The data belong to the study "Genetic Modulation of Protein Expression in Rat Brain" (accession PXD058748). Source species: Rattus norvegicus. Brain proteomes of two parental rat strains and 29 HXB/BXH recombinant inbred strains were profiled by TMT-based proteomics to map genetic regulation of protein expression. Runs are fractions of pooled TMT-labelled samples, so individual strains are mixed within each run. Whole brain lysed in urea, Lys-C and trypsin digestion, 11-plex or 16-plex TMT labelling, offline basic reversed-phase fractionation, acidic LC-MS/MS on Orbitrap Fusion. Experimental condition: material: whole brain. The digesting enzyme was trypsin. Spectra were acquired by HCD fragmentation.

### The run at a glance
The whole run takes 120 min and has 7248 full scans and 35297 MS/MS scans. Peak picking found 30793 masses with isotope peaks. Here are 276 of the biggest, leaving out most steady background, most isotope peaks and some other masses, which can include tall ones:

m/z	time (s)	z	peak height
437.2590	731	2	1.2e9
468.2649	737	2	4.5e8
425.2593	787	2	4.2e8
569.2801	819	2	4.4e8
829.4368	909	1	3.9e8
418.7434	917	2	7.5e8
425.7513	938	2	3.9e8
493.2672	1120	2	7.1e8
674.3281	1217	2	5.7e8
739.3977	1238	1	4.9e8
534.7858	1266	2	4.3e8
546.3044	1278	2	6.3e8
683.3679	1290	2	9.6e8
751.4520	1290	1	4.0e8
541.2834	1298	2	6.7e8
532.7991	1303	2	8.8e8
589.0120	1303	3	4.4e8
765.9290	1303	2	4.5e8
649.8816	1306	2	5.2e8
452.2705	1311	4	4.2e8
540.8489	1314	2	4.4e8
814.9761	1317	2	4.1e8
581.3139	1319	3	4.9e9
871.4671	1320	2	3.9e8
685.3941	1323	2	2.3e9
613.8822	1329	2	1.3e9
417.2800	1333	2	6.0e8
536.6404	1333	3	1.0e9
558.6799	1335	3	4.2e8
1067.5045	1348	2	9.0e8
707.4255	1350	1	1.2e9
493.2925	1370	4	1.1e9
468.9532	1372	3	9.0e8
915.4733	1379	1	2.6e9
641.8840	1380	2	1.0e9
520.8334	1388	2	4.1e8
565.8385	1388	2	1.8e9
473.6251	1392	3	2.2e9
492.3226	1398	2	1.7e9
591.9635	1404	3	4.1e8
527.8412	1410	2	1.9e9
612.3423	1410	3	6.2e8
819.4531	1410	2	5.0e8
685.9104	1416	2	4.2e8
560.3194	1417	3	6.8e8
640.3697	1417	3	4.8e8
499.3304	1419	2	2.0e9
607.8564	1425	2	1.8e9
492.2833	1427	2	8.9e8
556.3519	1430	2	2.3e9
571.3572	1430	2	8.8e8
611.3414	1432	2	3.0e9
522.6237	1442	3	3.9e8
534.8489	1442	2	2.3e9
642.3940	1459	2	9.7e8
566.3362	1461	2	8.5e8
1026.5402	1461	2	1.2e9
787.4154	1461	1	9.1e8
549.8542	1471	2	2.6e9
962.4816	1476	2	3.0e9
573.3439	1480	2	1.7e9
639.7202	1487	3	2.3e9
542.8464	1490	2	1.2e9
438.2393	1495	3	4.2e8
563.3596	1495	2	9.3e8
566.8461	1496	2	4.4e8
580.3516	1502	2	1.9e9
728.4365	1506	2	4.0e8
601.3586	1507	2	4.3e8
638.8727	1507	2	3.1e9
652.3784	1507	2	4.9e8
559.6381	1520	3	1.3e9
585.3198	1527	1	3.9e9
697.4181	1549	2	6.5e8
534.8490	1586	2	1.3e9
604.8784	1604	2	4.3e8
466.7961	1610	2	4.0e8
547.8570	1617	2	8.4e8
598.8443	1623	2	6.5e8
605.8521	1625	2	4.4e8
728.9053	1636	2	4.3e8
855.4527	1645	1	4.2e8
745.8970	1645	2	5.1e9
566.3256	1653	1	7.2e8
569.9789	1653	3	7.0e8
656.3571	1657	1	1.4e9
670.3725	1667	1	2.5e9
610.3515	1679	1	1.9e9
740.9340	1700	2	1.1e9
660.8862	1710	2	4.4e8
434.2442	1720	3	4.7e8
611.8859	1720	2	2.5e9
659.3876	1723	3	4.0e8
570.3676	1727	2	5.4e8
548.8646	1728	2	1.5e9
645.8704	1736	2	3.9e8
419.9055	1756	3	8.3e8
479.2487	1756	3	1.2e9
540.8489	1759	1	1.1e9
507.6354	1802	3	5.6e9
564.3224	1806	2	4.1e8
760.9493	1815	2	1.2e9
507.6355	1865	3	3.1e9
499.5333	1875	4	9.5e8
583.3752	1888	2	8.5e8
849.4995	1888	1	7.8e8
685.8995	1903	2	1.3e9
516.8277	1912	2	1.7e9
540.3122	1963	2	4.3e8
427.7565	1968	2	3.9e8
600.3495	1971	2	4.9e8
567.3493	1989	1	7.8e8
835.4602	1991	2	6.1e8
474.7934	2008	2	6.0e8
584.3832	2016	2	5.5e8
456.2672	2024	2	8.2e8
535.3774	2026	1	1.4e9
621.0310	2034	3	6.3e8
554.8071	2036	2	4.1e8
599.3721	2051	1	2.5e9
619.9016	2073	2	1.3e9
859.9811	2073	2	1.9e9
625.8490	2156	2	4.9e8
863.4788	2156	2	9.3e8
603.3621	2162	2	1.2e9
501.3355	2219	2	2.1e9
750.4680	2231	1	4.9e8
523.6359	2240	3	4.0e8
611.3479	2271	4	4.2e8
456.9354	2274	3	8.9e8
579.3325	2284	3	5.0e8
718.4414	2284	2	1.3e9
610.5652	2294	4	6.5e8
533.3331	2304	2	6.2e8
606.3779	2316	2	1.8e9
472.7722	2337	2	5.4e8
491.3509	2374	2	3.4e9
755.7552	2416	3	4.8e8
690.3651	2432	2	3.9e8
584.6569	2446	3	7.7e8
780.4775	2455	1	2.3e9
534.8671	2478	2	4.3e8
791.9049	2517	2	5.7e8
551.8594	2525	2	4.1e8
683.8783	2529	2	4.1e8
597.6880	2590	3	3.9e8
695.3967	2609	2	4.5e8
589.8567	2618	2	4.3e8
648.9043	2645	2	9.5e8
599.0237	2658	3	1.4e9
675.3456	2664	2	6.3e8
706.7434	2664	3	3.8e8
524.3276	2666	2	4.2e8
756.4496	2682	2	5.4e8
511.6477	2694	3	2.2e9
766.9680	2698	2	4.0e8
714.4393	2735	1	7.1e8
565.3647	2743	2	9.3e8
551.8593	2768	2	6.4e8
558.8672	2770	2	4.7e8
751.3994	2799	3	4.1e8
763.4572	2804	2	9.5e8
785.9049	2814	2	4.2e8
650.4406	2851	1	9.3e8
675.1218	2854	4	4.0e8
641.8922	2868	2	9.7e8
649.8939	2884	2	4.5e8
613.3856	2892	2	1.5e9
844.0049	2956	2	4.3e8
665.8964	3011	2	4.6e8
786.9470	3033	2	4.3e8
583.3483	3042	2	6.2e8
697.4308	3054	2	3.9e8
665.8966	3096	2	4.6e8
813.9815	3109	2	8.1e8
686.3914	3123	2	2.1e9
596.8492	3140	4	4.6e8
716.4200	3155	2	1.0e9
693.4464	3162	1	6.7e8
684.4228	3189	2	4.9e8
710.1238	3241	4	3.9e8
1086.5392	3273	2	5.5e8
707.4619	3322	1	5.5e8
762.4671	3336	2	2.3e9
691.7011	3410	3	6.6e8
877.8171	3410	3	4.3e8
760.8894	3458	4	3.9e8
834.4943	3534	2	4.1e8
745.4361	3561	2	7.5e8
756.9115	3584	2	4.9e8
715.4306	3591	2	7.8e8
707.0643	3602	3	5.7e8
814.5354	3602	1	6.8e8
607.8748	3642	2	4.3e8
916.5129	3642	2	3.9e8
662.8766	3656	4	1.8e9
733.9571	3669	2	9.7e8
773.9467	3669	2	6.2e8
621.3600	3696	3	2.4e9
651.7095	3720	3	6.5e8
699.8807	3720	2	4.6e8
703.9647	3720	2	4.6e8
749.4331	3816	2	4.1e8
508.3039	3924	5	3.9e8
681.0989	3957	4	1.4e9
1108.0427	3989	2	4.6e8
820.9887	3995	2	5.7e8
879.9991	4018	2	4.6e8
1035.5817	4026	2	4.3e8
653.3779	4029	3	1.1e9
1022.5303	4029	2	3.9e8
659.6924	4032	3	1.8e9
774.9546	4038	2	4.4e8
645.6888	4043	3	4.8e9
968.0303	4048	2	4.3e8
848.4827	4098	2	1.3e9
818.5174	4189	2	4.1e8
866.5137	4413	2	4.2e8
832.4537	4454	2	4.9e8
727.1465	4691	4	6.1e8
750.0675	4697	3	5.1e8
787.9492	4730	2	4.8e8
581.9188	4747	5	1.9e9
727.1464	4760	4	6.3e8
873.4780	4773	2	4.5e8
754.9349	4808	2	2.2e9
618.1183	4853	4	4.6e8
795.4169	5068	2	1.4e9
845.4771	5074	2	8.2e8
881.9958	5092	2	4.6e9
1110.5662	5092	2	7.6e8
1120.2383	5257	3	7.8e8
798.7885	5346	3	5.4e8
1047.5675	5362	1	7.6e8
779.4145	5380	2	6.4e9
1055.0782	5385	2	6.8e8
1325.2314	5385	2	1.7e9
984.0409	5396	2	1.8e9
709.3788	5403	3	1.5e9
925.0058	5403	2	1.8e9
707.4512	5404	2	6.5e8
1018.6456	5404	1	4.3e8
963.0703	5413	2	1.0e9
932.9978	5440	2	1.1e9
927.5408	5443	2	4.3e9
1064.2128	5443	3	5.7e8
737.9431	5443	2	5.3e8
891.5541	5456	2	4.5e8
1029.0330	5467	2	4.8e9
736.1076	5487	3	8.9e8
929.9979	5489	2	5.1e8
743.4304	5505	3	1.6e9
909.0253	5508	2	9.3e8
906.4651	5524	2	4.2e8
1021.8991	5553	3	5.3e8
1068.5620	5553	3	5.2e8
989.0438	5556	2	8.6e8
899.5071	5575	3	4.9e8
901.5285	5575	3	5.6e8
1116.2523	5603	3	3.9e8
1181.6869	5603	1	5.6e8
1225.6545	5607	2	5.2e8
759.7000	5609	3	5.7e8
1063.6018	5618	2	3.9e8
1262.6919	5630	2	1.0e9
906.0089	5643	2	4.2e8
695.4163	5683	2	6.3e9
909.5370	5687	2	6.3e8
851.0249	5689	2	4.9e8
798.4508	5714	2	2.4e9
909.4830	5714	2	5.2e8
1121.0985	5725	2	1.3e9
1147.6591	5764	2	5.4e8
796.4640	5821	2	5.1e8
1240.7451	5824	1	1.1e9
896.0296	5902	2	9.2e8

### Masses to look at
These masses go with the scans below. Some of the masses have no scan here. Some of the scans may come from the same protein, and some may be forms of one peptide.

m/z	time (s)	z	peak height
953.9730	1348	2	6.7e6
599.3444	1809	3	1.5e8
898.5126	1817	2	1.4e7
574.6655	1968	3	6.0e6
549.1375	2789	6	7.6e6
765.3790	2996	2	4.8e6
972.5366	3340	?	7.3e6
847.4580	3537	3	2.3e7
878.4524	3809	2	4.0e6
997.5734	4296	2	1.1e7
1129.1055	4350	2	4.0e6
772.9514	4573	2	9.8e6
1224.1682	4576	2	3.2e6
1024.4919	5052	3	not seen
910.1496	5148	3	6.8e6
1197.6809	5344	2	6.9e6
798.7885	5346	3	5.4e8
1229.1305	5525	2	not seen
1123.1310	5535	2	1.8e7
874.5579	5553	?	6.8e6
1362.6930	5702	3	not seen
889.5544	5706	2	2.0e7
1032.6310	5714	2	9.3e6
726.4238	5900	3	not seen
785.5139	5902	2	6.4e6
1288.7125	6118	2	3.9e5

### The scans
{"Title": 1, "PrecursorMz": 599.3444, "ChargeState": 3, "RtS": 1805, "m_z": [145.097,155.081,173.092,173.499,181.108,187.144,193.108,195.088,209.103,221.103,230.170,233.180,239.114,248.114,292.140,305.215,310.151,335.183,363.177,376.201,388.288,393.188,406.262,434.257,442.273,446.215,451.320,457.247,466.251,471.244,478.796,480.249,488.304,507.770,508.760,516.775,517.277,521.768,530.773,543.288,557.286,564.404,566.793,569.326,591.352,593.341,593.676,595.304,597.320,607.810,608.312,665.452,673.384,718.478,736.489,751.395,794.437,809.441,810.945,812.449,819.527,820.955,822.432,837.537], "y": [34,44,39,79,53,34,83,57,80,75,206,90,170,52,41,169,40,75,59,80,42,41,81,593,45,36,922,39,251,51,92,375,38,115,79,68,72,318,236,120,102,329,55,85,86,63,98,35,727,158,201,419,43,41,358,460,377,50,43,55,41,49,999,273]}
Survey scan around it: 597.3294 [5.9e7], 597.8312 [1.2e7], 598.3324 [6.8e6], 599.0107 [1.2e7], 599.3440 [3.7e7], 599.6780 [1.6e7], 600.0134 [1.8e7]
Identified fragments:
m/z 451.320: y(1) +K[TMTpro]
m/z 564.404: y(2) +I
m/z 665.452: y(3) +T
m/z 736.489: y(4) +A
m/z 837.537: y(5) +T
m/z 434.257: b(1) +[TMTpro]-E
m/z 597.320: b(2) +Y
m/z 751.395: b(4) +PG
m/z 822.432: b(5) +A
m/z 480.249: b(6)^2 +H
m/z 530.773: b(7)^2 +T
m/z 718.478: y(4)-H2O
m/z 819.527: y(5)-H2O
m/z 478.796: y(6)-H2O^2
m/z 591.352: y(9)-H2O^2
m/z 471.244: b(6)-H2O^2
m/z 521.768: b(7)-H2O^2
m/z 557.286: b(8)-H2O^2
m/z 607.810: b(9)-H2O^2
m/z 406.262: a(1)
m/z 569.326: a(2)
m/z 794.437: a(5)
m/z 593.341: precursor-H2O^3
m/z 593.676: precursor-NH3^3
m/z 145.097: TA-CO internal
m/z 155.081: PG internal
m/z 173.092: TA internal
m/z 181.108: AH-CO internal
m/z 209.103: AH internal
m/z 221.103: HT-H2O internal
m/z 239.114: HT internal
m/z 292.140: AHT-H2O internal
m/z 310.151: AHT internal
m/z 363.177: PGAH internal
m/z 305.215: whole tag
m/z 608.312: b(9)-H2O^2 iso1
Best match: [TMTpro]-EYPGAHTATIK[TMTpro] (prob. 99%)

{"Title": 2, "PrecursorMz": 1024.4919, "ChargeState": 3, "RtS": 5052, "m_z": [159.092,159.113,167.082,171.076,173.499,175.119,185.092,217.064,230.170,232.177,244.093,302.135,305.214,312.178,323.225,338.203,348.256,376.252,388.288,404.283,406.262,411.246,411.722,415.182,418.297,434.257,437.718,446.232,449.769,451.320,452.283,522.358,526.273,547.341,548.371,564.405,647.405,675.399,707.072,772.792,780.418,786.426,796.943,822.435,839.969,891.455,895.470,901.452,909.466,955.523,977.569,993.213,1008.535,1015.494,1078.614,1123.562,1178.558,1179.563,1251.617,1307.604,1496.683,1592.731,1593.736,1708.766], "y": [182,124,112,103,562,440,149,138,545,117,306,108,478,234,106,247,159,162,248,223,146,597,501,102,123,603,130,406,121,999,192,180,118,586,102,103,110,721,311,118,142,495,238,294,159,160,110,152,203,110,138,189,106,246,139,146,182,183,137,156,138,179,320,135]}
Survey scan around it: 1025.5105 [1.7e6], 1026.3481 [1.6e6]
Identified fragments:
m/z 175.119: y(1) +R
m/z 312.178: y(2) +H
m/z 411.246: y(3) +V
m/z 526.273: y(4) +D
m/z 786.426: y(6) +FI
m/z 901.452: y(7) +D
m/z 1015.494: y(8) +N
m/z 1178.558: y(9) +Y
m/z 1307.604: y(10) +E
m/z 1592.731: y(13) +PST
m/z 434.257: b(1) +[TMTpro]-E
m/z 547.341: b(2) +I
m/z 675.399: b(3) +Q
m/z 822.435: b(4) +M[Oxidation]
m/z 909.466: b(5) +S
m/z 1008.535: b(6) +V
m/z 1123.562: b(7) +D
m/z 1251.617: b(8) +Q
m/z 891.455: b(5)-H2O
m/z 406.262: a(1)
m/z 647.405: a(3)
m/z 302.135: SVD internal
m/z 415.182: PSTE internal
m/z 305.214: whole tag
m/z 1179.563: y(9) iso1
m/z 1593.736: y(13) iso1
Best match: [TMTpro]-EIQM[Oxidation]SVDQIDPSTEYNDFIDVHR (prob. 99%)

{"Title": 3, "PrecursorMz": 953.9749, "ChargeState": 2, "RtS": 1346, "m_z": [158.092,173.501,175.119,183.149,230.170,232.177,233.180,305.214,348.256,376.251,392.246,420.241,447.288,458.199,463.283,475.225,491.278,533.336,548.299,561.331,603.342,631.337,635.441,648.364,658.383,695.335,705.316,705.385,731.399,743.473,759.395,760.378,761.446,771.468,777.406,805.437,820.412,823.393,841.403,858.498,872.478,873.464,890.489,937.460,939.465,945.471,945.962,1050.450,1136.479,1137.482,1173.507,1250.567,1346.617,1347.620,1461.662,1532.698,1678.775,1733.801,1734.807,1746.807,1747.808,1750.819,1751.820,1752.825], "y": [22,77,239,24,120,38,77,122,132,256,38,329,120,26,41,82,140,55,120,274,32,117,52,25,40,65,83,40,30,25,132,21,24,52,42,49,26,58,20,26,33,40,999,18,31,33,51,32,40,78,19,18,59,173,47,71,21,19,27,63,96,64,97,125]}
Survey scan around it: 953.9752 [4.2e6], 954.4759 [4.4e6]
Identified fragments:
m/z 175.119: y(1) +R
m/z 475.225: y(4) +NAD
m/z 705.316: y(6) +TE
m/z 1136.479: y(10)
m/z 1346.617: y(12) +PI
m/z 376.251: b(1) +[TMTpro]-A
m/z 447.288: b(2) +A
m/z 561.331: b(3) +N
m/z 658.383: b(4) +P
m/z 771.468: b(5) +I
m/z 858.498: b(6) +S
m/z 158.092: y(1)-NH3
m/z 458.199: y(4)-NH3
m/z 348.256: a(1)
m/z 533.336: a(3)
m/z 743.473: a(5)
m/z 305.214: whole tag
Best match: [TMTpro]-AANPISSQETENADR (prob. 99%)

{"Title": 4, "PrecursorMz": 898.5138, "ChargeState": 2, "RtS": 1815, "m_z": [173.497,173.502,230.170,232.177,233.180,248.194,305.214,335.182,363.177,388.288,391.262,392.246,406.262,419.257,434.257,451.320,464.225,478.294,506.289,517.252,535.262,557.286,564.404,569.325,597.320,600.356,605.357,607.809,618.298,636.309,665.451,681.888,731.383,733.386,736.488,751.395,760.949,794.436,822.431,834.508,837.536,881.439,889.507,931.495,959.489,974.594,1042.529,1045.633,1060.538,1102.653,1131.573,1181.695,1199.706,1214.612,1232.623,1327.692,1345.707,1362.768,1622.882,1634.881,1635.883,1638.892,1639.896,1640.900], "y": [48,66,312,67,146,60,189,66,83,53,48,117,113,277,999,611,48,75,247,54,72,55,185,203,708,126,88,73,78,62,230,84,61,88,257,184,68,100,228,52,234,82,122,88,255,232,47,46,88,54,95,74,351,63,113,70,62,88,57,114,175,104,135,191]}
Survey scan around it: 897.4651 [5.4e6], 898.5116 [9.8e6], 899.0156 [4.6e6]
The same neutral mass as scan 1, at another charge and at about the same time. The peaks in common include that scan's b(2), b(4), b(5), y(1), y(2), y(3), y(4) and y(5).
Identified fragments:
m/z 451.320: y(1) +K[TMTpro]
m/z 564.404: y(2) +I
m/z 665.451: y(3) +T
m/z 736.488: y(4) +A
m/z 837.536: y(5) +T
m/z 974.594: y(6) +H
m/z 1045.633: y(7) +A
m/z 1102.653: y(8) +G
m/z 1199.706: y(9) +P
m/z 600.356: y(9)^2
m/z 1362.768: y(10) +Y
m/z 681.888: y(10)^2
m/z 434.257: b(1) +[TMTpro]-E
m/z 597.320: b(2) +Y
m/z 751.395: b(4) +PG
m/z 822.431: b(5) +A
m/z 959.489: b(6) +H
m/z 1060.538: b(7) +T
m/z 1131.573: b(8) +A
m/z 1232.623: b(9) +T
m/z 1345.707: b(10) +I
m/z 1181.695: y(9)-H2O
m/z 733.386: b(4)-H2O
m/z 1042.529: b(7)-H2O
m/z 557.286: b(8)-H2O^2
m/z 1214.612: b(9)-H2O
m/z 607.809: b(9)-H2O^2
m/z 1327.692: b(10)-H2O
m/z 406.262: a(1)
m/z 569.325: a(2)
m/z 794.436: a(5)
m/z 931.495: a(6)
m/z 889.507: precursor-H2O^2
m/z 363.177: PGAH internal
m/z 464.225: PGAHT internal
m/z 535.262: PGAHTA internal
m/z 305.214: whole tag
Best match: [TMTpro]-EYPGAHTATIK[TMTpro] (prob. 99%)

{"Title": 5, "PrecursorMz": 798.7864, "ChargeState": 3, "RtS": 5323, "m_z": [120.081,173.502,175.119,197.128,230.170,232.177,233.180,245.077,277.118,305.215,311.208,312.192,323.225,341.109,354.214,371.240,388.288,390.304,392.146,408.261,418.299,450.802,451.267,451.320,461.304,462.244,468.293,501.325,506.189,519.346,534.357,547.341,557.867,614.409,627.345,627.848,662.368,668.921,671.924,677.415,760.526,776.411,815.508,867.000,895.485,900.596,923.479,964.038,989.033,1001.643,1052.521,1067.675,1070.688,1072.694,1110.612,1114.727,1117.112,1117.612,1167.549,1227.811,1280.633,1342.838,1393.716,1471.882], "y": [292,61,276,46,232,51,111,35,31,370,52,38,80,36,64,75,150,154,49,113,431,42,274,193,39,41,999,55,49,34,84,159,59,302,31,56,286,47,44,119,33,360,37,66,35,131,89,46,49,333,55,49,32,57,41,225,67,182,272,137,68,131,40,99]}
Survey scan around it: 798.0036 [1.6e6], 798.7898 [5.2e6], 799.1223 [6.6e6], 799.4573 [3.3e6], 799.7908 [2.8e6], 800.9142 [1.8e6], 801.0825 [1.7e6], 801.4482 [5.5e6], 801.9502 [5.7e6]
Identified fragments:
m/z 175.119: y(1) +R
m/z 371.240: y(3) +PV
m/z 468.293: y(4) +P
m/z 900.596: y(5) +K[TMTpro]
m/z 450.802: y(5)^2
m/z 1001.643: y(6) +T
m/z 501.325: y(6)^2
m/z 1114.727: y(7) +I
m/z 557.867: y(7)^2
m/z 1227.811: y(8) +I
m/z 614.409: y(8)^2
m/z 1342.838: y(9) +D
m/z 671.924: y(9)^2
m/z 1471.882: y(10) +E
m/z 867.000: y(12)^2 +NF
m/z 989.033: y(14)^2 +ED
m/z 418.299: b(1) +[TMTpro]-I
m/z 547.341: b(2) +E
m/z 662.368: b(3) +D
m/z 776.411: b(4) +N
m/z 923.479: b(5) +F
m/z 1052.521: b(6) +E
m/z 1167.549: b(7) +D
m/z 1280.633: b(8) +I
m/z 1393.716: b(9) +I
m/z 964.038: b(11)^2 +TK[TMTpro]
m/z 354.214: y(3)-NH3
m/z 451.267: y(4)-NH3
m/z 390.304: a(1)
m/z 519.346: a(2)
m/z 895.485: a(5)
m/z 197.128: PV internal
m/z 245.077: ED internal
m/z 277.118: FE internal
m/z 392.146: FED internal
m/z 506.189: EDNF internal
m/z 534.357: TK[TMTpro] internal
m/z 760.526: IITK[TMTpro] internal
m/z 120.081: imm(F)
m/z 305.215: whole tag
Best match: [TMTpro]-IEDNFEDIITK[TMTpro]PPVR (prob. 99%)

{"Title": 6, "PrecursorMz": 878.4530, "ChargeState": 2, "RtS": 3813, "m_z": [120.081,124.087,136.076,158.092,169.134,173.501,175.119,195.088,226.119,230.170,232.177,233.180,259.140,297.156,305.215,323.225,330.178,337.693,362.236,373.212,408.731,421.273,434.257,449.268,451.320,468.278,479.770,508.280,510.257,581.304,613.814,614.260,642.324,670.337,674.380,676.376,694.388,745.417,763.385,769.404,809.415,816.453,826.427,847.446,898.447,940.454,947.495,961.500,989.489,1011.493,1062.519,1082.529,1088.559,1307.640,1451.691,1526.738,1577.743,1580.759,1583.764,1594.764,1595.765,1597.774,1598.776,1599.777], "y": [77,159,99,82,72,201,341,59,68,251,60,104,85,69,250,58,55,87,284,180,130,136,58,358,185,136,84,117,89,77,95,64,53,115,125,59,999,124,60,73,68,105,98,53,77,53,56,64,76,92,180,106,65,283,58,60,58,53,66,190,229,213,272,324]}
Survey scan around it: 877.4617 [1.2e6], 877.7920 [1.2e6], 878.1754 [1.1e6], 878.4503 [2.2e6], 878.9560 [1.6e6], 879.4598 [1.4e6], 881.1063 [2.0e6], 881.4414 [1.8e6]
Identified fragments:
m/z 175.119: y(1) +R
m/z 581.304: y(5)
m/z 694.388: y(6) +L
m/z 809.415: y(7) +D
m/z 940.454: y(8) +M
m/z 1011.493: y(9) +A
m/z 1082.529: y(10) +A
m/z 1307.640: y(12) +PQ
m/z 362.236: b(1) +[TMTpro]-G
m/z 449.268: b(2) +S
m/z 674.380: b(4) +PQ
m/z 745.417: b(5) +A
m/z 816.453: b(6) +A
m/z 947.495: b(7) +M
m/z 1062.519: b(8) +D
m/z 158.092: y(1)-NH3
m/z 259.140: y(2)-NH3
m/z 330.178: y(3)-NH3
m/z 676.376: y(6)-H2O
m/z 421.273: a(2)
m/z 226.119: PQ internal
m/z 297.156: PQA internal
m/z 614.260: PQAAMD internal
m/z 120.081: imm(F)
m/z 305.215: whole tag
Best match: [TMTpro]-GSPQAAMDLSFATR (prob. 99%)

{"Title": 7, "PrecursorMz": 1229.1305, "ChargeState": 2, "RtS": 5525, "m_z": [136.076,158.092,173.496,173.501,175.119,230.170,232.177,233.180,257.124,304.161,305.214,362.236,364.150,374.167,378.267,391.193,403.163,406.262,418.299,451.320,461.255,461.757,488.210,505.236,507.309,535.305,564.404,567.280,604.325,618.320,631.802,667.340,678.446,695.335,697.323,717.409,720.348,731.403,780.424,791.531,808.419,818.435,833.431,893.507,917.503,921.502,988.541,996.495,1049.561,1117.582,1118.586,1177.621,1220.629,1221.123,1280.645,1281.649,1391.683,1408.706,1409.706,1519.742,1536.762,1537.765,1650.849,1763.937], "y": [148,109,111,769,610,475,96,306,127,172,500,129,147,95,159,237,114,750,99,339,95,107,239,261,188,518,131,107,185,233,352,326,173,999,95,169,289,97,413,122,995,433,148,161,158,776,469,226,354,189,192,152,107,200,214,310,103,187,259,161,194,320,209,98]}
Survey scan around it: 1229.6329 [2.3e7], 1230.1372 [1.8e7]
Identified fragments:
m/z 175.119: y(1) +R
m/z 304.161: y(2) +E
m/z 391.193: y(3) +S
m/z 505.236: y(4) +N
m/z 618.320: y(5) +L
m/z 731.403: y(6) +L
m/z 818.435: y(7) +S
m/z 917.503: y(8) +V
m/z 988.541: y(9) +A
m/z 1117.582: y(10) +E
m/z 1280.645: y(11) +Y
m/z 1408.706: y(12) +Q
m/z 1536.762: y(13) +Q
m/z 406.262: b(1) +[TMTpro]-T
m/z 535.305: b(2) +E
m/z 695.335: b(3) +C[Carbamidomethyl]
m/z 808.419: b(4) +L
m/z 921.502: b(5) +I
m/z 1049.561: b(6) +Q
m/z 1177.621: b(7) +Q
m/z 158.092: y(1)-NH3
m/z 374.167: y(3)-NH3
m/z 488.210: y(4)-NH3
m/z 1391.683: y(12)-NH3
m/z 1519.742: y(13)-NH3
m/z 378.267: a(1)
m/z 507.309: a(2)
m/z 667.340: a(3)
m/z 780.424: a(4)
m/z 893.507: a(5)
m/z 1220.629: precursor-NH3^2
m/z 257.124: QQ internal
m/z 364.150: YEA internal
m/z 403.163: EC[Carbamidomethyl]L internal
m/z 136.076: imm(Y)
m/z 305.214: whole tag
m/z 1118.586: y(10) iso1
m/z 1221.123: precursor-NH3^2 iso1
m/z 1281.649: y(11) iso1
m/z 1409.706: y(12) iso1
m/z 1537.765: y(13) iso1
Best match: [TMTpro]-TEC[Carbamidomethyl]LIQQYEAVSLLNSER (prob. 99%)

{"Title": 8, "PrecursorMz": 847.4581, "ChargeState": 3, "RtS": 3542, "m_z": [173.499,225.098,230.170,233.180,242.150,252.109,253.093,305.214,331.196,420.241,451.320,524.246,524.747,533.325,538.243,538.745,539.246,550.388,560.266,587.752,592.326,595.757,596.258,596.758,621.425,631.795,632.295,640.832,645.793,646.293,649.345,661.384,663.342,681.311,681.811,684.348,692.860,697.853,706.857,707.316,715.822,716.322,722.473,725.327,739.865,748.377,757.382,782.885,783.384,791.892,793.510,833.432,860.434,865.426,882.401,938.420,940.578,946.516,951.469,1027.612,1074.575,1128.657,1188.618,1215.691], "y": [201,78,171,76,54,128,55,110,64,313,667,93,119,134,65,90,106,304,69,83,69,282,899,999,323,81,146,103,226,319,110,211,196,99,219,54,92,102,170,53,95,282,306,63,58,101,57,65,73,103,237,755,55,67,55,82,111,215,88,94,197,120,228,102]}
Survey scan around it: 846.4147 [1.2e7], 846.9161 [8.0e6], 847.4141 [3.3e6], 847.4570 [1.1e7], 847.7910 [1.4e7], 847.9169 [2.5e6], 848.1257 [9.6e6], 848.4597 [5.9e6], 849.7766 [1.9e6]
Identified fragments:
m/z 451.320: y(1) +K[TMTpro]
m/z 550.388: y(2) +V
m/z 621.425: y(3) +A
m/z 722.473: y(4) +T
m/z 793.510: y(5) +A
m/z 940.578: y(6) +F
m/z 1027.612: y(7) +S
m/z 1128.657: y(8) +T
m/z 1215.691: y(9) +S
m/z 420.241: b(1) +[TMTpro]-D
m/z 533.325: b(2) +L
m/z 661.384: b(3) +Q
m/z 833.432: b(5) +GD
m/z 946.516: b(6) +I
m/z 1074.575: b(7) +Q
m/z 1188.618: b(8) +N
m/z 663.342: b(9)^2 +H
m/z 706.857: b(10)^2 +S
m/z 757.382: b(11)^2 +T
m/z 697.853: b(10)-H2O^2
m/z 748.377: b(11)-H2O^2
m/z 791.892: b(12)-H2O^2
m/z 865.426: b(13)-H2O^2
m/z 951.469: b(15)-H2O^2
m/z 225.098: HS internal
m/z 242.150: LQ internal
m/z 252.109: NH internal
m/z 305.214: whole tag
Best match: [TMTpro]-DLQGDIQNHSTSFATAVK[TMTpro] (prob. 99%)

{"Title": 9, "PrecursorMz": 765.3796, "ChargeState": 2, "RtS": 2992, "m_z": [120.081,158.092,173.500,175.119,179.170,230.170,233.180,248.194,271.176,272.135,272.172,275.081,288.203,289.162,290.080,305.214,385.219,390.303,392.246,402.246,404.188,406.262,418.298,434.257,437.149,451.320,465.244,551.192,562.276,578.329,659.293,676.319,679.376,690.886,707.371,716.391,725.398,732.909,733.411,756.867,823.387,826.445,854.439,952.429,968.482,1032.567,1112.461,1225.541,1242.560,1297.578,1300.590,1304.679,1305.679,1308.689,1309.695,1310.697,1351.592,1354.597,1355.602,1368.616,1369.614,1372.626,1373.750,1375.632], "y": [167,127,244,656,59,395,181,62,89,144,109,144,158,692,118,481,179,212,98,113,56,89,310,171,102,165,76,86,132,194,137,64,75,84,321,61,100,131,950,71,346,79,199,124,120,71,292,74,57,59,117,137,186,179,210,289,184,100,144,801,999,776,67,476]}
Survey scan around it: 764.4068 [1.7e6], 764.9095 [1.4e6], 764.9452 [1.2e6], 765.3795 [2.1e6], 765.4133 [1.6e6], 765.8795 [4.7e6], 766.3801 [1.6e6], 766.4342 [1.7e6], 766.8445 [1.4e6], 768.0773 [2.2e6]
Identified fragments:
m/z 175.119: y(1) +R
m/z 288.203: y(2) +I
m/z 402.246: y(3) +N
m/z 562.276: y(4) +C[Carbamidomethyl]
m/z 676.319: y(5) +N
m/z 823.387: y(6) +F
m/z 952.429: y(7) +E
m/z 1112.461: y(8) +C[Carbamidomethyl]
m/z 418.298: b(1) +[TMTpro]-L
m/z 578.329: b(2) +C[Carbamidomethyl]
m/z 707.371: b(3) +E
m/z 854.439: b(4) +F
m/z 968.482: b(5) +N
m/z 1242.560: b(7) +C[Carbamidomethyl]N
m/z 158.092: y(1)-NH3
m/z 271.176: y(2)-NH3
m/z 385.219: y(3)-NH3
m/z 659.293: y(5)-NH3
m/z 390.303: a(1)
m/z 679.376: a(3)
m/z 826.445: a(4)
m/z 756.867: precursor-NH3^2
m/z 437.149: C[Carbamidomethyl]EF internal
m/z 551.192: C[Carbamidomethyl]EFN internal
m/z 120.081: imm(F)
m/z 305.214: whole tag
Best match: [TMTpro]-LC[Carbamidomethyl]EFNC[Carbamidomethyl]NIR (prob. 99%)

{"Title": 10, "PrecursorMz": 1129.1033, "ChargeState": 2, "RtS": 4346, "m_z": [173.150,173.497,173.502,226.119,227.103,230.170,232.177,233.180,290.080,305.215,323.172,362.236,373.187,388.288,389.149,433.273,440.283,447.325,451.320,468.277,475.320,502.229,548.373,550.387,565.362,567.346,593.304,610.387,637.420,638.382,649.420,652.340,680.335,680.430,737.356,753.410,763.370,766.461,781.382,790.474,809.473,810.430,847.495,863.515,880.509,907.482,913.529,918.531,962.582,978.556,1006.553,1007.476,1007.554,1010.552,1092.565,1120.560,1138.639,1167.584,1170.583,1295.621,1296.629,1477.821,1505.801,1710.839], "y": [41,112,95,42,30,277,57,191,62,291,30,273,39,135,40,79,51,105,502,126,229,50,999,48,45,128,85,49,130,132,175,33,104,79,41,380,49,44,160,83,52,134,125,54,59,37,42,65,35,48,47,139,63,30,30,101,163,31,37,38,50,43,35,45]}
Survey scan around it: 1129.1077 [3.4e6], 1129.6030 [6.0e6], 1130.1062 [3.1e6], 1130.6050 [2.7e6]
Identified fragments:
m/z 451.320: y(1) +K[TMTpro]
m/z 565.362: y(2) +N
m/z 790.474: y(5) +PGA
m/z 847.495: y(6) +G
m/z 918.531: y(7) +A
m/z 468.277: b(1) +[TMTpro]-Y
m/z 567.346: b(2) +V
m/z 680.430: b(3) +L
m/z 809.473: b(4) +E
m/z 880.509: b(5) +A
m/z 440.283: a(1)
m/z 305.215: whole tag
Best match: [TMTpro]-YVLEAEC[Carbamidomethyl]AVAGPGANK[TMTpro] (prob. 90%)

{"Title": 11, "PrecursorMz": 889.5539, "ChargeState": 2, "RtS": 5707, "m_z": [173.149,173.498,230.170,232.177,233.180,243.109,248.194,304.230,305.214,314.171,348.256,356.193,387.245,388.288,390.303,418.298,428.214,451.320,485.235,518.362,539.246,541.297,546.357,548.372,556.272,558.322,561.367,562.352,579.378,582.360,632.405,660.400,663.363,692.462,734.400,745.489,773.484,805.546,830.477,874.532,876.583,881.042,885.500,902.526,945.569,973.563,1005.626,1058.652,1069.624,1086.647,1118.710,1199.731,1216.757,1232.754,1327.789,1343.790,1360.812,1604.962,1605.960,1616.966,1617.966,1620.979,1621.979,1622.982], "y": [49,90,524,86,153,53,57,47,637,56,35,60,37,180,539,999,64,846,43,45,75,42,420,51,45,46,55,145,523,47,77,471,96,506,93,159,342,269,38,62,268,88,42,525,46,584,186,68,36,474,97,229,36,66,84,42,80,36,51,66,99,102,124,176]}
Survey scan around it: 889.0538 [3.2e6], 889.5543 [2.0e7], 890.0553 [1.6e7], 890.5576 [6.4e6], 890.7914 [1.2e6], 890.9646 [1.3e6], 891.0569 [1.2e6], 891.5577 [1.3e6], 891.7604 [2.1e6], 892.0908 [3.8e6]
Identified fragments:
m/z 451.320: y(1) +K[TMTpro]
m/z 579.378: y(2) +Q
m/z 692.462: y(3) +L
m/z 805.546: y(4) +L
m/z 876.583: y(5) +A
m/z 1005.626: y(6) +E
m/z 1118.710: y(7) +L
m/z 1232.754: y(8) +N
m/z 1360.812: y(9) +Q
m/z 418.298: b(1) +[TMTpro]-I
m/z 546.357: b(2) +Q
m/z 660.400: b(3) +N
m/z 773.484: b(4) +L
m/z 902.526: b(5) +E
m/z 973.563: b(6) +A
m/z 1086.647: b(7) +L
m/z 1199.731: b(8) +L
m/z 1327.789: b(9) +Q
m/z 561.367: y(2)-H2O
m/z 562.352: y(2)-NH3
m/z 1343.790: y(9)-NH3
m/z 885.500: b(5)-NH3
m/z 1069.624: b(7)-NH3
m/z 390.303: a(1)
m/z 518.362: a(2)
m/z 632.405: a(3)
m/z 745.489: a(4)
m/z 874.532: a(5)
m/z 945.569: a(6)
m/z 1058.652: a(7)
m/z 881.042: precursor-NH3^2
m/z 243.109: QN internal
m/z 314.171: LEA internal
m/z 356.193: QNL internal
m/z 428.214: NLEA internal
m/z 485.235: QNLE internal
m/z 305.214: whole tag
Best match: [TMTpro]-IQNLEALLQK[TMTpro] (prob. 99%)

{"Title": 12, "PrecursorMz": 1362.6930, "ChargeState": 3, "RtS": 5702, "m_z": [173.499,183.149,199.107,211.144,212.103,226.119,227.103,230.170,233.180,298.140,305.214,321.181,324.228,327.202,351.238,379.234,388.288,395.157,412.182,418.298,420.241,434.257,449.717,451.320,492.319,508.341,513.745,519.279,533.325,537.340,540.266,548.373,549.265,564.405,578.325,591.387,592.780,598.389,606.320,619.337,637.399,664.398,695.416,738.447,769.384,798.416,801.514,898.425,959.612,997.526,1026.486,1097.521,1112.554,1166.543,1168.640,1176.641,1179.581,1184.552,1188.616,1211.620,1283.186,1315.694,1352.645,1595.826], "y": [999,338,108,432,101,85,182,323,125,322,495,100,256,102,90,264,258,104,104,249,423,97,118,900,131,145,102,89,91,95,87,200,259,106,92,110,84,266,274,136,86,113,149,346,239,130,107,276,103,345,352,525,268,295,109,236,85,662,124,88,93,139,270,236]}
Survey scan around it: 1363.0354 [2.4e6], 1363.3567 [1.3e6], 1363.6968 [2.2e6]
Identified fragments:
m/z 451.320: y(1) +K[TMTpro]
m/z 598.389: y(2) +F
m/z 420.241: b(1) +[TMTpro]-D
m/z 606.320: b(2) +W
m/z 769.384: b(3) +Y
m/z 898.425: b(4) +E
m/z 1026.486: b(5) +Q
m/z 1097.521: b(6) +A
m/z 1184.552: b(7) +S
m/z 1352.645: b(9) +PA
m/z 738.447: y(4)-CH4SO
m/z 997.526: y(7)-CH4SO
m/z 1166.543: b(7)-H2O
m/z 578.325: a(2)
m/z 298.140: PEA internal
m/z 324.228: PLL internal
m/z 327.202: LVN internal
m/z 379.234: PAPL internal
m/z 412.182: NPEA internal
m/z 492.319: PAPLL internal
m/z 537.340: PLLVN internal
m/z 540.266: PEALE internal
m/z 591.387: PAPLLV internal
m/z 305.214: whole tag
Best match: [TMTpro]-DWYEQASPAPLLVNPEALEPSLSVNGSDGM[Oxidation]FK[TMTpro] (prob. 90%)

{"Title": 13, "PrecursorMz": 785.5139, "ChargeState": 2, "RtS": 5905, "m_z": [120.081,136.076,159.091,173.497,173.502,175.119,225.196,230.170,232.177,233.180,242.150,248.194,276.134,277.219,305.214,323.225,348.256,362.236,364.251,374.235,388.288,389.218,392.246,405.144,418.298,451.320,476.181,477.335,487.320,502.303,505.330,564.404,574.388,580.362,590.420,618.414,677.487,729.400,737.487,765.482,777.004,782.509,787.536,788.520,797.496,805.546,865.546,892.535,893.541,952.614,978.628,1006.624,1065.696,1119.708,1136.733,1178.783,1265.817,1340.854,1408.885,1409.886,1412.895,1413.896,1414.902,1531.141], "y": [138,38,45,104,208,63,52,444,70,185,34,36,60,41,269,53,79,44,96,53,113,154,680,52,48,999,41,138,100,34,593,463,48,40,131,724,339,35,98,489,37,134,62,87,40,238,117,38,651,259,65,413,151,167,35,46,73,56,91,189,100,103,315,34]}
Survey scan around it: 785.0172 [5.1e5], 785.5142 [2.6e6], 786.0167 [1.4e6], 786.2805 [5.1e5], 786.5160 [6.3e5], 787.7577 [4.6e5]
Identified fragments:
m/z 451.320: y(1) +K[TMTpro]
m/z 564.404: y(2) +L
m/z 677.487: y(3) +L
m/z 805.546: y(4) +Q
m/z 952.614: y(5) +F
m/z 1065.696: y(6) +L
m/z 1178.783: y(7) +L
m/z 392.246: b(1) +[TMTpro]-S
m/z 505.330: b(2) +L
m/z 618.414: b(3) +L
m/z 765.482: b(4) +F
m/z 893.541: b(5) +Q
m/z 1006.624: b(6) +L
m/z 1119.708: b(7) +L
m/z 787.536: y(4)-H2O
m/z 788.520: y(4)-NH3
m/z 487.320: b(2)-H2O
m/z 364.251: a(1)
m/z 477.335: a(2)
m/z 590.420: a(3)
m/z 737.487: a(4)
m/z 865.546: a(5)
m/z 978.628: a(6)
m/z 777.004: precursor-NH3^2
m/z 242.150: QL internal
m/z 276.134: FQ internal
m/z 389.218: LFQ internal
m/z 502.303: LLFQ internal
m/z 120.081: imm(F)
m/z 305.214: whole tag
Best match: [TMTpro]-SLLFQLLK[TMTpro] (prob. 99%)

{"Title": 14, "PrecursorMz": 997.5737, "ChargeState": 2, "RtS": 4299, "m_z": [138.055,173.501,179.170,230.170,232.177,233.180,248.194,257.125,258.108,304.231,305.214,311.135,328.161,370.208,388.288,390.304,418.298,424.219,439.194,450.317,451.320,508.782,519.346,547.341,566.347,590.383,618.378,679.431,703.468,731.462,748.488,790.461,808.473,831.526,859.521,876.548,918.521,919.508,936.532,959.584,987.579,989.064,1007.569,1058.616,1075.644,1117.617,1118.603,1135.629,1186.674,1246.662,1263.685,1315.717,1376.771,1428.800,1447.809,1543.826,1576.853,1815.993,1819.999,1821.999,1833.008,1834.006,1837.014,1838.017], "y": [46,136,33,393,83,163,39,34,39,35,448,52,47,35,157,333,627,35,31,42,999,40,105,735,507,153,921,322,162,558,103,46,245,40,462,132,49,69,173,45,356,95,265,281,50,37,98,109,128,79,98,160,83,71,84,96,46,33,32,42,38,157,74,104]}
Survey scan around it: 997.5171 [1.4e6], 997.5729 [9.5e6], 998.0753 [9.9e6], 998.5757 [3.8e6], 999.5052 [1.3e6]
Identified fragments:
m/z 451.320: y(1) +K[TMTpro]
m/z 566.347: y(2) +D
m/z 679.431: y(3) +I
m/z 808.473: y(4) +E
m/z 936.532: y(5) +Q
m/z 1007.569: y(6) +A
m/z 1135.629: y(7) +Q
m/z 1263.685: y(8) +Q
m/z 1376.771: y(9) +L
m/z 1447.809: y(10) +A
m/z 1576.853: y(11) +E
m/z 418.298: b(1) +[TMTpro]-L
m/z 547.341: b(2) +E
m/z 618.378: b(3) +A
m/z 731.462: b(4) +L
m/z 859.521: b(5) +Q
m/z 987.579: b(6) +Q
m/z 1058.616: b(7) +A
m/z 1186.674: b(8) +Q
m/z 1315.717: b(9) +E
m/z 1428.800: b(10) +I
m/z 1543.826: b(11) +D
m/z 790.461: y(4)-H2O
m/z 918.521: y(5)-H2O
m/z 919.508: y(5)-NH3
m/z 1117.617: y(7)-H2O
m/z 1118.603: y(7)-NH3
m/z 1246.662: y(8)-NH3
m/z 390.304: a(1)
m/z 519.346: a(2)
m/z 590.383: a(3)
m/z 703.468: a(4)
m/z 831.526: a(5)
m/z 959.584: a(6)
m/z 989.064: precursor-NH3^2
m/z 257.125: QQ internal
m/z 258.108: QE internal
m/z 328.161: QQA internal
m/z 370.208: LQQ internal
m/z 305.214: whole tag
Best match: [TMTpro]-LEALQQAQEIDK[TMTpro] (prob. 99%)

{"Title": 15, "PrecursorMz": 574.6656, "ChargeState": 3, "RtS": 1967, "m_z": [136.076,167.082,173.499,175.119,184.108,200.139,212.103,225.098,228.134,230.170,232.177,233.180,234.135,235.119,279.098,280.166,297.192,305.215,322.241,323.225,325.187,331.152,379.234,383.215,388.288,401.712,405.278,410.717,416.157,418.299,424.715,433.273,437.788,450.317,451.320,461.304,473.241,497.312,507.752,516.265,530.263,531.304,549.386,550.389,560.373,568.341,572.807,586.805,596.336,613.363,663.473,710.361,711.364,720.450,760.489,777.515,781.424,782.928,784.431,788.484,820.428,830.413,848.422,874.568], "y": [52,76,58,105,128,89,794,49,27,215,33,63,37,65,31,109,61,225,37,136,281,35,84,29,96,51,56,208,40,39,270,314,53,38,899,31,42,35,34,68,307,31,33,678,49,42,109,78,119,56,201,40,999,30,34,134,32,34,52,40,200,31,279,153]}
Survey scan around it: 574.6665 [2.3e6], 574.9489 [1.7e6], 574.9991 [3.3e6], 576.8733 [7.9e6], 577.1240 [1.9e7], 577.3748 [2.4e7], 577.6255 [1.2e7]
Identified fragments:
m/z 451.320: y(1) +K[TMTpro]
m/z 550.389: y(2) +V
m/z 663.473: y(3) +I
m/z 777.515: y(4) +N
m/z 874.568: y(5) +P
m/z 437.788: y(5)^2
m/z 433.273: b(1) +[TMTpro]-Q
m/z 596.336: b(2) +Y
m/z 711.364: b(3) +D
m/z 848.422: b(4) +H
m/z 424.715: b(4)^2
m/z 473.241: b(5)^2 +P
m/z 530.263: b(6)^2 +N
m/z 586.805: b(7)^2 +I
m/z 760.489: y(4)-NH3
m/z 830.413: b(4)-H2O
m/z 405.278: a(1)
m/z 568.341: a(2)
m/z 820.428: a(4)
m/z 184.108: PN-CO internal
m/z 200.139: NI-CO internal
m/z 212.103: PN internal
m/z 228.134: NI internal
m/z 235.119: HP internal
m/z 279.098: YD internal
m/z 325.187: PNI internal
m/z 416.157: YDH internal
m/z 136.076: imm(Y)
m/z 305.215: whole tag
Best match: [TMTpro]-QYDHPNIVK[TMTpro] (prob. 99%)

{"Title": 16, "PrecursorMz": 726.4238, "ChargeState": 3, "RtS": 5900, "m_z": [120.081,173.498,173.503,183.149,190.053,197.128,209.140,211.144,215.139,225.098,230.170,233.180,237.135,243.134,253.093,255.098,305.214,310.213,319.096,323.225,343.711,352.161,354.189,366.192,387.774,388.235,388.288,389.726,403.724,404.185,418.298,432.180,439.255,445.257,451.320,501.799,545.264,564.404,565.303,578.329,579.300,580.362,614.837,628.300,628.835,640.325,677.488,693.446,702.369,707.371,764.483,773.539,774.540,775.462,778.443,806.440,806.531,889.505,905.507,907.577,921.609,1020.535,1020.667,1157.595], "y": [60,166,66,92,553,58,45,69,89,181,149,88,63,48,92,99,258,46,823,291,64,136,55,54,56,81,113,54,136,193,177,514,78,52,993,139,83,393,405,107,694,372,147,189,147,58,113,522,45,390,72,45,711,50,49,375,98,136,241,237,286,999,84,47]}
Identified fragments:
m/z 451.320: y(1) +K[TMTpro]
m/z 564.404: y(2) +L
m/z 677.488: y(3) +L
m/z 774.540: y(4) +P
m/z 387.774: y(4)^2
m/z 921.609: y(5) +F
m/z 418.298: b(1) +[TMTpro]-L
m/z 578.329: b(2) +C[Carbamidomethyl]
m/z 707.371: b(3) +E
m/z 806.440: b(4) +V
m/z 905.507: b(5) +V
m/z 1020.535: b(6) +D
m/z 1157.595: b(7) +H
m/z 579.300: b(7)^2
m/z 628.835: b(8)^2 +V
m/z 702.369: b(9)^2 +F
m/z 778.443: a(4)
m/z 183.149: PL-CO internal
m/z 209.140: HV-CO internal
m/z 211.144: PL internal
m/z 225.098: DH-CO internal
m/z 237.135: HV internal
m/z 253.093: DH internal
m/z 352.161: VDH internal
m/z 120.081: imm(F)
m/z 305.214: whole tag
Best match: [TMTpro]-LC[Carbamidomethyl]EVVDHVFPLLK[TMTpro] (prob. 99%)

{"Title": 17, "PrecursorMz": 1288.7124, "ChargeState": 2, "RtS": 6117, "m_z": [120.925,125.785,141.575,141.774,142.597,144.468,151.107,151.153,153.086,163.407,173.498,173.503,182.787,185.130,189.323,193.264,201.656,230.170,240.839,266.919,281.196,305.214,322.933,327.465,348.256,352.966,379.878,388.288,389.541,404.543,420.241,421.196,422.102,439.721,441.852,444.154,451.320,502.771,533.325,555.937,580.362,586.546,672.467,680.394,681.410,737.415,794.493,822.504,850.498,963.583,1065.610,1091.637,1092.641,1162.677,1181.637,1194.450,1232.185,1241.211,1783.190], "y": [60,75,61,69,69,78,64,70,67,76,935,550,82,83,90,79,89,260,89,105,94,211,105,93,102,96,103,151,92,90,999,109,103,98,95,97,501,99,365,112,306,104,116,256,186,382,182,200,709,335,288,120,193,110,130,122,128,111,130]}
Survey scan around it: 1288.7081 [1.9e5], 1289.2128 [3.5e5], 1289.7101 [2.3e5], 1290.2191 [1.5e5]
Identified fragments:
m/z 451.320: y(1) +K[TMTpro]
m/z 580.362: y(2) +E
m/z 681.410: y(3) +T
m/z 794.493: y(4) +L
m/z 1065.610: y(7) +GVD
m/z 420.241: b(1) +[TMTpro]-D
m/z 533.325: b(2) +I
m/z 680.394: b(3) +F
m/z 737.415: b(4) +G
m/z 850.498: b(5) +L
m/z 963.583: b(6) +L
m/z 1091.637: b(7) +Q
m/z 1162.677: b(8) +A
m/z 822.504: a(5)
m/z 305.214: whole tag
Best match: [TMTpro]-DIFGLLQAYADGVDLTEK[TMTpro] (prob. 99%)

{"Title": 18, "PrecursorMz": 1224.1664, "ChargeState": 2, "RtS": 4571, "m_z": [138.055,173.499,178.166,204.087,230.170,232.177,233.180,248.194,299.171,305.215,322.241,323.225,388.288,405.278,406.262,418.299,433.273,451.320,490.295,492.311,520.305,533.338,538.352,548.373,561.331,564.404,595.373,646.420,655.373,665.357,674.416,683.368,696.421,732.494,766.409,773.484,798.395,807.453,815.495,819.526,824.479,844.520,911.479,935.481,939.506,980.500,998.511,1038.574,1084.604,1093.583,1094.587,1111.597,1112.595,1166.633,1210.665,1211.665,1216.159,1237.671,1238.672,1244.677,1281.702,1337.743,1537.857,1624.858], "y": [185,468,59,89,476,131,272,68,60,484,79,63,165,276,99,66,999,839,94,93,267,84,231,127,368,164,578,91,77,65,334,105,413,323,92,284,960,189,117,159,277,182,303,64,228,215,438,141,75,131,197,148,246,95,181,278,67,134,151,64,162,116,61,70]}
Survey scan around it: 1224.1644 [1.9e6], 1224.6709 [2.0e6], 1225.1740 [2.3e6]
Identified fragments:
m/z 451.320: y(1) +K[TMTpro]
m/z 538.352: y(2) +S
m/z 595.373: y(3) +G
m/z 696.421: y(4) +T
m/z 824.479: y(5) +Q
m/z 939.506: y(6) +D
m/z 1038.574: y(7) +V
m/z 1166.633: y(8) +Q
m/z 1237.671: y(9) +A
m/z 433.273: b(1) +[TMTpro]-Q
m/z 520.305: b(2) +S
m/z 683.368: b(3) +Y
m/z 798.395: b(4) +D
m/z 911.479: b(5) +I
m/z 998.511: b(6) +S
m/z 1111.597: b(7) +I
m/z 1210.665: b(8) +V
m/z 1281.702: b(9) +A
m/z 807.453: y(5)-NH3
m/z 665.357: b(3)-H2O
m/z 980.500: b(6)-H2O
m/z 1093.583: b(7)-H2O
m/z 405.278: a(1)
m/z 492.311: a(2)
m/z 655.373: a(3)
m/z 299.171: VAQ internal
m/z 305.215: whole tag
m/z 1238.672: y(9) iso1
Best match: [TMTpro]-QSYDISIVAQVDQTGSK[TMTpro] (prob. 99%)

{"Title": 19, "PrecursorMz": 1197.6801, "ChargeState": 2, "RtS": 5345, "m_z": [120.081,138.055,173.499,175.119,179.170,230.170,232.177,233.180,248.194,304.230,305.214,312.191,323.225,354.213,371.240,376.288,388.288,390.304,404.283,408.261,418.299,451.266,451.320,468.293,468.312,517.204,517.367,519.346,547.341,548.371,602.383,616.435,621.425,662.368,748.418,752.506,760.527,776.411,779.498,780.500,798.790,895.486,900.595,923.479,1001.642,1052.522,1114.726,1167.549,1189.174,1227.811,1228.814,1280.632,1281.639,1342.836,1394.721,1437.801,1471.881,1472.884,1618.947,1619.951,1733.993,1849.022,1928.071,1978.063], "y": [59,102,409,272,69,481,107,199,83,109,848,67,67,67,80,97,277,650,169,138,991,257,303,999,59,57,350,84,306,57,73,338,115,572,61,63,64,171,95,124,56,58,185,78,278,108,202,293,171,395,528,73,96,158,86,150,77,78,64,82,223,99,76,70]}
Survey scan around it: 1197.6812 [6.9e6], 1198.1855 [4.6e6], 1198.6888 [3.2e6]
The same neutral mass as scan 5, in a different charge state and at about the same time. Shared peaks include that scan's y(3), y(4), y(5), y(6), y(7), y(8), y(9) and y(10).
Identified fragments:
m/z 175.119: y(1) +R
m/z 371.240: y(3) +PV
m/z 468.293: y(4) +P
m/z 900.595: y(5) +K[TMTpro]
m/z 1001.642: y(6) +T
m/z 1114.726: y(7) +I
m/z 1227.811: y(8) +I
m/z 1342.836: y(9) +D
m/z 1471.881: y(10) +E
m/z 1618.947: y(11) +F
m/z 418.299: b(1) +[TMTpro]-I
m/z 547.341: b(2) +E
m/z 662.368: b(3) +D
m/z 776.411: b(4) +N
m/z 923.479: b(5) +F
m/z 1052.522: b(6) +E
m/z 1167.549: b(7) +D
m/z 1280.632: b(8) +I
m/z 354.213: y(3)-NH3
m/z 451.266: y(4)-NH3
m/z 390.304: a(1)
m/z 519.346: a(2)
m/z 748.418: a(4)
m/z 895.486: a(5)
m/z 1189.174: precursor-NH3^2
m/z 760.527: IITK[TMTpro] internal
m/z 120.081: imm(F)
m/z 305.214: whole tag
m/z 1228.814: y(8) iso1
m/z 1281.639: b(8) iso1
m/z 1472.884: y(10) iso1
m/z 1619.951: y(11) iso1
Best match: [TMTpro]-IEDNFEDIITK[TMTpro]PPVR (prob. 99%)

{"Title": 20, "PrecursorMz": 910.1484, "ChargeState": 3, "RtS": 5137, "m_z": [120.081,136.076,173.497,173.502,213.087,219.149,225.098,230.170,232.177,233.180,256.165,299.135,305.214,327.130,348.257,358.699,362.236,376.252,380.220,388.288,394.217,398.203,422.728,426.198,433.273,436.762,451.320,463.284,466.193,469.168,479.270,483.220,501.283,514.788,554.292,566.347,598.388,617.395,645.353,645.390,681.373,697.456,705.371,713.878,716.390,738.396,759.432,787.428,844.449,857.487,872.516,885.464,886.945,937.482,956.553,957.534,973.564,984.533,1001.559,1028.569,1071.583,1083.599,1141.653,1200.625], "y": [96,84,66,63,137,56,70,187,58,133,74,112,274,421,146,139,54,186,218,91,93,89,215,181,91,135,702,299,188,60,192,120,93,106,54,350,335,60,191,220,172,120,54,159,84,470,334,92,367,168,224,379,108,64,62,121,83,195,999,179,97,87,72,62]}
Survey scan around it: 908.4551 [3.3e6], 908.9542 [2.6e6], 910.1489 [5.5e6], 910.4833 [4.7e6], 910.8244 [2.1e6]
Identified fragments:
m/z 451.320: y(1) +K[TMTpro]
m/z 598.388: y(2) +F
m/z 697.456: y(3) +V
m/z 857.487: y(4) +C[Carbamidomethyl]
m/z 956.553: y(5) +V
m/z 1071.583: y(6) +D
m/z 1200.625: y(7) +E
m/z 376.252: b(1) +[TMTpro]-A
m/z 433.273: b(2) +G
m/z 645.353: b(4) +PD
m/z 716.390: b(5) +A
m/z 787.428: b(6) +A
m/z 844.449: b(7) +G
m/z 957.534: b(8) +I
m/z 1028.569: b(9) +A
m/z 1141.653: b(10) +L
m/z 886.945: b(15)^2
m/z 348.257: a(1)
m/z 759.432: a(6)
m/z 469.168: SHED internal
m/z 120.081: imm(F)
m/z 136.076: imm(Y)
m/z 305.214: whole tag
Best match: [TMTpro]-AGPDAAGIALYSHEDVC[Carbamidomethyl]VFK[TMTpro] (prob. 99%)

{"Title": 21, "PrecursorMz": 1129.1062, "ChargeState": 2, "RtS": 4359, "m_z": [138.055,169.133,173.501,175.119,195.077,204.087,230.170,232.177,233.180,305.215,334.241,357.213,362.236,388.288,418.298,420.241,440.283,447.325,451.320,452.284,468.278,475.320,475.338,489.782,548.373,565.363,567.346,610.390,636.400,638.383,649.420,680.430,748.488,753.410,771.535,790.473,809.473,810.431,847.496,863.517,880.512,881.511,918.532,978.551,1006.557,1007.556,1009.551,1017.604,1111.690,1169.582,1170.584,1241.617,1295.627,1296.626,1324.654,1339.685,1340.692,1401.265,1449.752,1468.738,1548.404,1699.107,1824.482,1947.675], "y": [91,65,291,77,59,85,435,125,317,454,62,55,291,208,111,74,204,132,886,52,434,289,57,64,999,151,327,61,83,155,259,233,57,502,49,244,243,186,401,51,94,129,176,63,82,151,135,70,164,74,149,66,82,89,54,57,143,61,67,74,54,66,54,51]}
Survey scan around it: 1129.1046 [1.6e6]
The same precursor as scan 10 and at about the same time. Shared peaks include that scan's b(3), b(4), b(5), y(1), y(2), y(5), y(6) and y(7).
Identified fragments:
m/z 451.320: y(1) +K[TMTpro]
m/z 565.363: y(2) +N
m/z 636.400: y(3) +A
m/z 790.473: y(5) +PG
m/z 847.496: y(6) +G
m/z 918.532: y(7) +A
m/z 1017.604: y(8) +V
m/z 468.278: b(1) +[TMTpro]-Y
m/z 567.346: b(2) +V
m/z 680.430: b(3) +L
m/z 809.473: b(4) +E
m/z 880.512: b(5) +A
m/z 1009.551: b(6) +E
m/z 1169.582: b(7) +C[Carbamidomethyl]
m/z 1339.685: b(9) +AV
m/z 440.283: a(1)
m/z 305.215: whole tag
Best match: [TMTpro]-YVLEAEC[Carbamidomethyl]AVAGPGANK[TMTpro] (prob. 99%)

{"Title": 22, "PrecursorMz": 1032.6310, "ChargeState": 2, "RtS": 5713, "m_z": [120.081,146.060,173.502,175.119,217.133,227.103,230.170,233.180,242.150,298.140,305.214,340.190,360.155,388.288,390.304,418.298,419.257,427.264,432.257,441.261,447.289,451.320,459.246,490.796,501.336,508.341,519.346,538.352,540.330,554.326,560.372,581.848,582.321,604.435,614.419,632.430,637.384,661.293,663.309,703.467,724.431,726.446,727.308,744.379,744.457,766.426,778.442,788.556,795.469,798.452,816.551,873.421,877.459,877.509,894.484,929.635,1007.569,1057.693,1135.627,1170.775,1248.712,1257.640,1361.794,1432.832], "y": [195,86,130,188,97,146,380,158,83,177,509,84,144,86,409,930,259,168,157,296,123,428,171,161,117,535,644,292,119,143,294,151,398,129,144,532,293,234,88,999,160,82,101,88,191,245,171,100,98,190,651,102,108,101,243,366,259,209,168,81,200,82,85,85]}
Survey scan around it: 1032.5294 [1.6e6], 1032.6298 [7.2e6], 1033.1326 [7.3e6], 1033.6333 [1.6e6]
Identified fragments:
m/z 451.320: y(1) +K[TMTpro]
m/z 508.341: y(2) +G
m/z 637.384: y(3) +E
m/z 766.426: y(4) +E
m/z 894.484: y(5) +Q
m/z 1007.569: y(6) +L
m/z 1135.627: y(7) +Q
m/z 1248.712: y(8) +L
m/z 1361.794: y(9) +I
m/z 1432.832: y(10) +A
m/z 418.298: b(1) +[TMTpro]-I
m/z 519.346: b(2) +T
m/z 632.430: b(3) +I
m/z 703.467: b(4) +A
m/z 816.551: b(5) +I
m/z 929.635: b(6) +L
m/z 1057.693: b(7) +Q
m/z 1170.775: b(8) +L
m/z 877.459: y(5)-NH3
m/z 501.336: b(2)-H2O
m/z 614.419: b(3)-H2O
m/z 390.304: a(1)
m/z 604.435: a(3)
m/z 788.556: a(5)
m/z 242.150: LQ internal
m/z 305.214: whole tag
Best match: [TMTpro]-ITIAILQLQEEGK[TMTpro] (prob. 99%)

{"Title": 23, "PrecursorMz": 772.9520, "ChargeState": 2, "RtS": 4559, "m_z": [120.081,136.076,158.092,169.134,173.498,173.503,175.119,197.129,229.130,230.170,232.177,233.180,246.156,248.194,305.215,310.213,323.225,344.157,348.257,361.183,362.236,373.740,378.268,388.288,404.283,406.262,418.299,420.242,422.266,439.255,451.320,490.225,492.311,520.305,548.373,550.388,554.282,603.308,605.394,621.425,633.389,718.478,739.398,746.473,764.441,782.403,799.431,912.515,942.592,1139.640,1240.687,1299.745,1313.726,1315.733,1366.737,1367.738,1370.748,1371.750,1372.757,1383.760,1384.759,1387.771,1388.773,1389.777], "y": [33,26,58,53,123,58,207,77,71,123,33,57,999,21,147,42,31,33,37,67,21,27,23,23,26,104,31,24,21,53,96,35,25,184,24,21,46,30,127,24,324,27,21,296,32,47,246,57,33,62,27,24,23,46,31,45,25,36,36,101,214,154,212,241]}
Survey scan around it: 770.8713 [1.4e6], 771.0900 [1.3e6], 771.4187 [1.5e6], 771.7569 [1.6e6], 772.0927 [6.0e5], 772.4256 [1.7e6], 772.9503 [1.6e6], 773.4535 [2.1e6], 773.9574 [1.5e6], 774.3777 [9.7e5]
Identified fragments:
m/z 175.119: y(1) +R
m/z 246.156: y(2) +A
m/z 361.183: y(3) +D
m/z 490.225: y(4) +E
m/z 603.308: y(5) +L
m/z 799.431: y(7) +PV
m/z 912.515: y(8) +I
m/z 1139.640: y(10) +NI
m/z 406.262: b(1) +[TMTpro]-T
m/z 520.305: b(2) +N
m/z 633.389: b(3) +I
m/z 746.473: b(4) +I
m/z 942.592: b(6) +PV
m/z 1299.745: b(9) +LED
m/z 158.092: y(1)-NH3
m/z 229.130: y(2)-NH3
m/z 344.157: y(3)-NH3
m/z 782.403: y(7)-NH3
m/z 378.268: a(1)
m/z 492.311: a(2)
m/z 605.394: a(3)
m/z 718.478: a(4)
m/z 764.441: precursor-NH3^2
m/z 169.134: PV-CO internal
m/z 197.129: PV internal
m/z 310.213: IPV internal
m/z 439.255: PVLE internal
m/z 554.282: PVLED internal
m/z 305.215: whole tag
Best match: [TMTpro]-TNIIPVLEDAR (prob. 80%) or [TMTpro]-TNIIPVIEDAR (prob. 20%)
The sequence fits with Ile and with Leu.

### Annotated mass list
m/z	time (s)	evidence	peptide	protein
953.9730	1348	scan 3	[TMTpro]-AANPISSQETENADR	Trpm3
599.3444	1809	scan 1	[TMTpro]-EYPGAHTATIK[TMTpro]	Gria2
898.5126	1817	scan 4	[TMTpro]-EYPGAHTATIK[TMTpro]	Gria2
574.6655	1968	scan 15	[TMTpro]-QYDHPNIVK[TMTpro]	Fer
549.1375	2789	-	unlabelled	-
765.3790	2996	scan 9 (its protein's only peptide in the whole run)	[TMTpro]-LC[Carbamidomethyl]EFNC[Carbamidomethyl]NIR	Vps16 (rests on one peptide)
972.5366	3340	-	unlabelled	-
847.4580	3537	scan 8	[TMTpro]-DLQGDIQNHSTSFATAVK[TMTpro]	Macf1
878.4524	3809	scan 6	[TMTpro]-GSPQAAMDLSFATR	Sntb1
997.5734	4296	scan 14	[TMTpro]-LEALQQAQEIDK[TMTpro]	Nemf
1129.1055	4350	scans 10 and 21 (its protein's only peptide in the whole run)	[TMTpro]-YVLEAEC[Carbamidomethyl]AVAGPGANK[TMTpro]	Ret (rests on one peptide)
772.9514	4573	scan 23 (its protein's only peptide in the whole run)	[TMTpro]-TNIIPVLEDAR (I or L uncertain)	Fbll1 (rests on one peptide)
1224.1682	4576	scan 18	[TMTpro]-QSYDISIVAQVDQTGSK[TMTpro]	Carm1
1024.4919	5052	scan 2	[TMTpro]-EIQM[Oxidation]SVDQIDPSTEYNDFIDVHR	Fer
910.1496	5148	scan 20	[TMTpro]-AGPDAAGIALYSHEDVC[Carbamidomethyl]VFK[TMTpro]	Carm1
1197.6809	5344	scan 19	[TMTpro]-IEDNFEDIITK[TMTpro]PPVR	Dync1li1
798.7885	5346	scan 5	[TMTpro]-IEDNFEDIITK[TMTpro]PPVR	Dync1li1
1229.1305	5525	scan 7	[TMTpro]-TEC[Carbamidomethyl]LIQQYEAVSLLNSER	Macf1
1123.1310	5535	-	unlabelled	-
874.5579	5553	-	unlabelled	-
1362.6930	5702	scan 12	[TMTpro]-DWYEQASPAPLLVNPEALEPSLSVNGSDGM[Oxidation]FK[TMTpro]	Dlg3
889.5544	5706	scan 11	[TMTpro]-IQNLEALLQK[TMTpro]	Eea1
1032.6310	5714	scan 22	[TMTpro]-ITIAILQLQEEGK[TMTpro]	Grik2 (or a close relative)
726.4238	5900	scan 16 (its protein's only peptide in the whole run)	[TMTpro]-LC[Carbamidomethyl]EVVDHVFPLLK[TMTpro]	Lpin1 (rests on one peptide)
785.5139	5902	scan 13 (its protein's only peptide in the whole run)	[TMTpro]-SLLFQLLK[TMTpro]	Cdk5 (rests on one peptide)
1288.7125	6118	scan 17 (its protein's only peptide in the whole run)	[TMTpro]-DIFGLLQAYADGVDLTEK[TMTpro]	Asap2 (rests on one peptide)

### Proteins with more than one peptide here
- Scans 2 and 15: 2 peptides of Tyrosine-protein kinase Fer (Fer, P09760). These scans cover residues 246-268 and 615-623 of its 823 residues.
- Scans 7 and 8: 2 peptides of Microtubule-actin cross-linking factor 1 (Macf1, D3ZHV2). These scans cover residues 1594-1611 and 3796-3813 of its 5430 residues.
- Scans 18 and 20: 2 peptides of Histone-arginine methyltransferase CARM1 (Carm1, Q4AE70). These scans cover residues 63-82 and 447-463 of its 651 residues.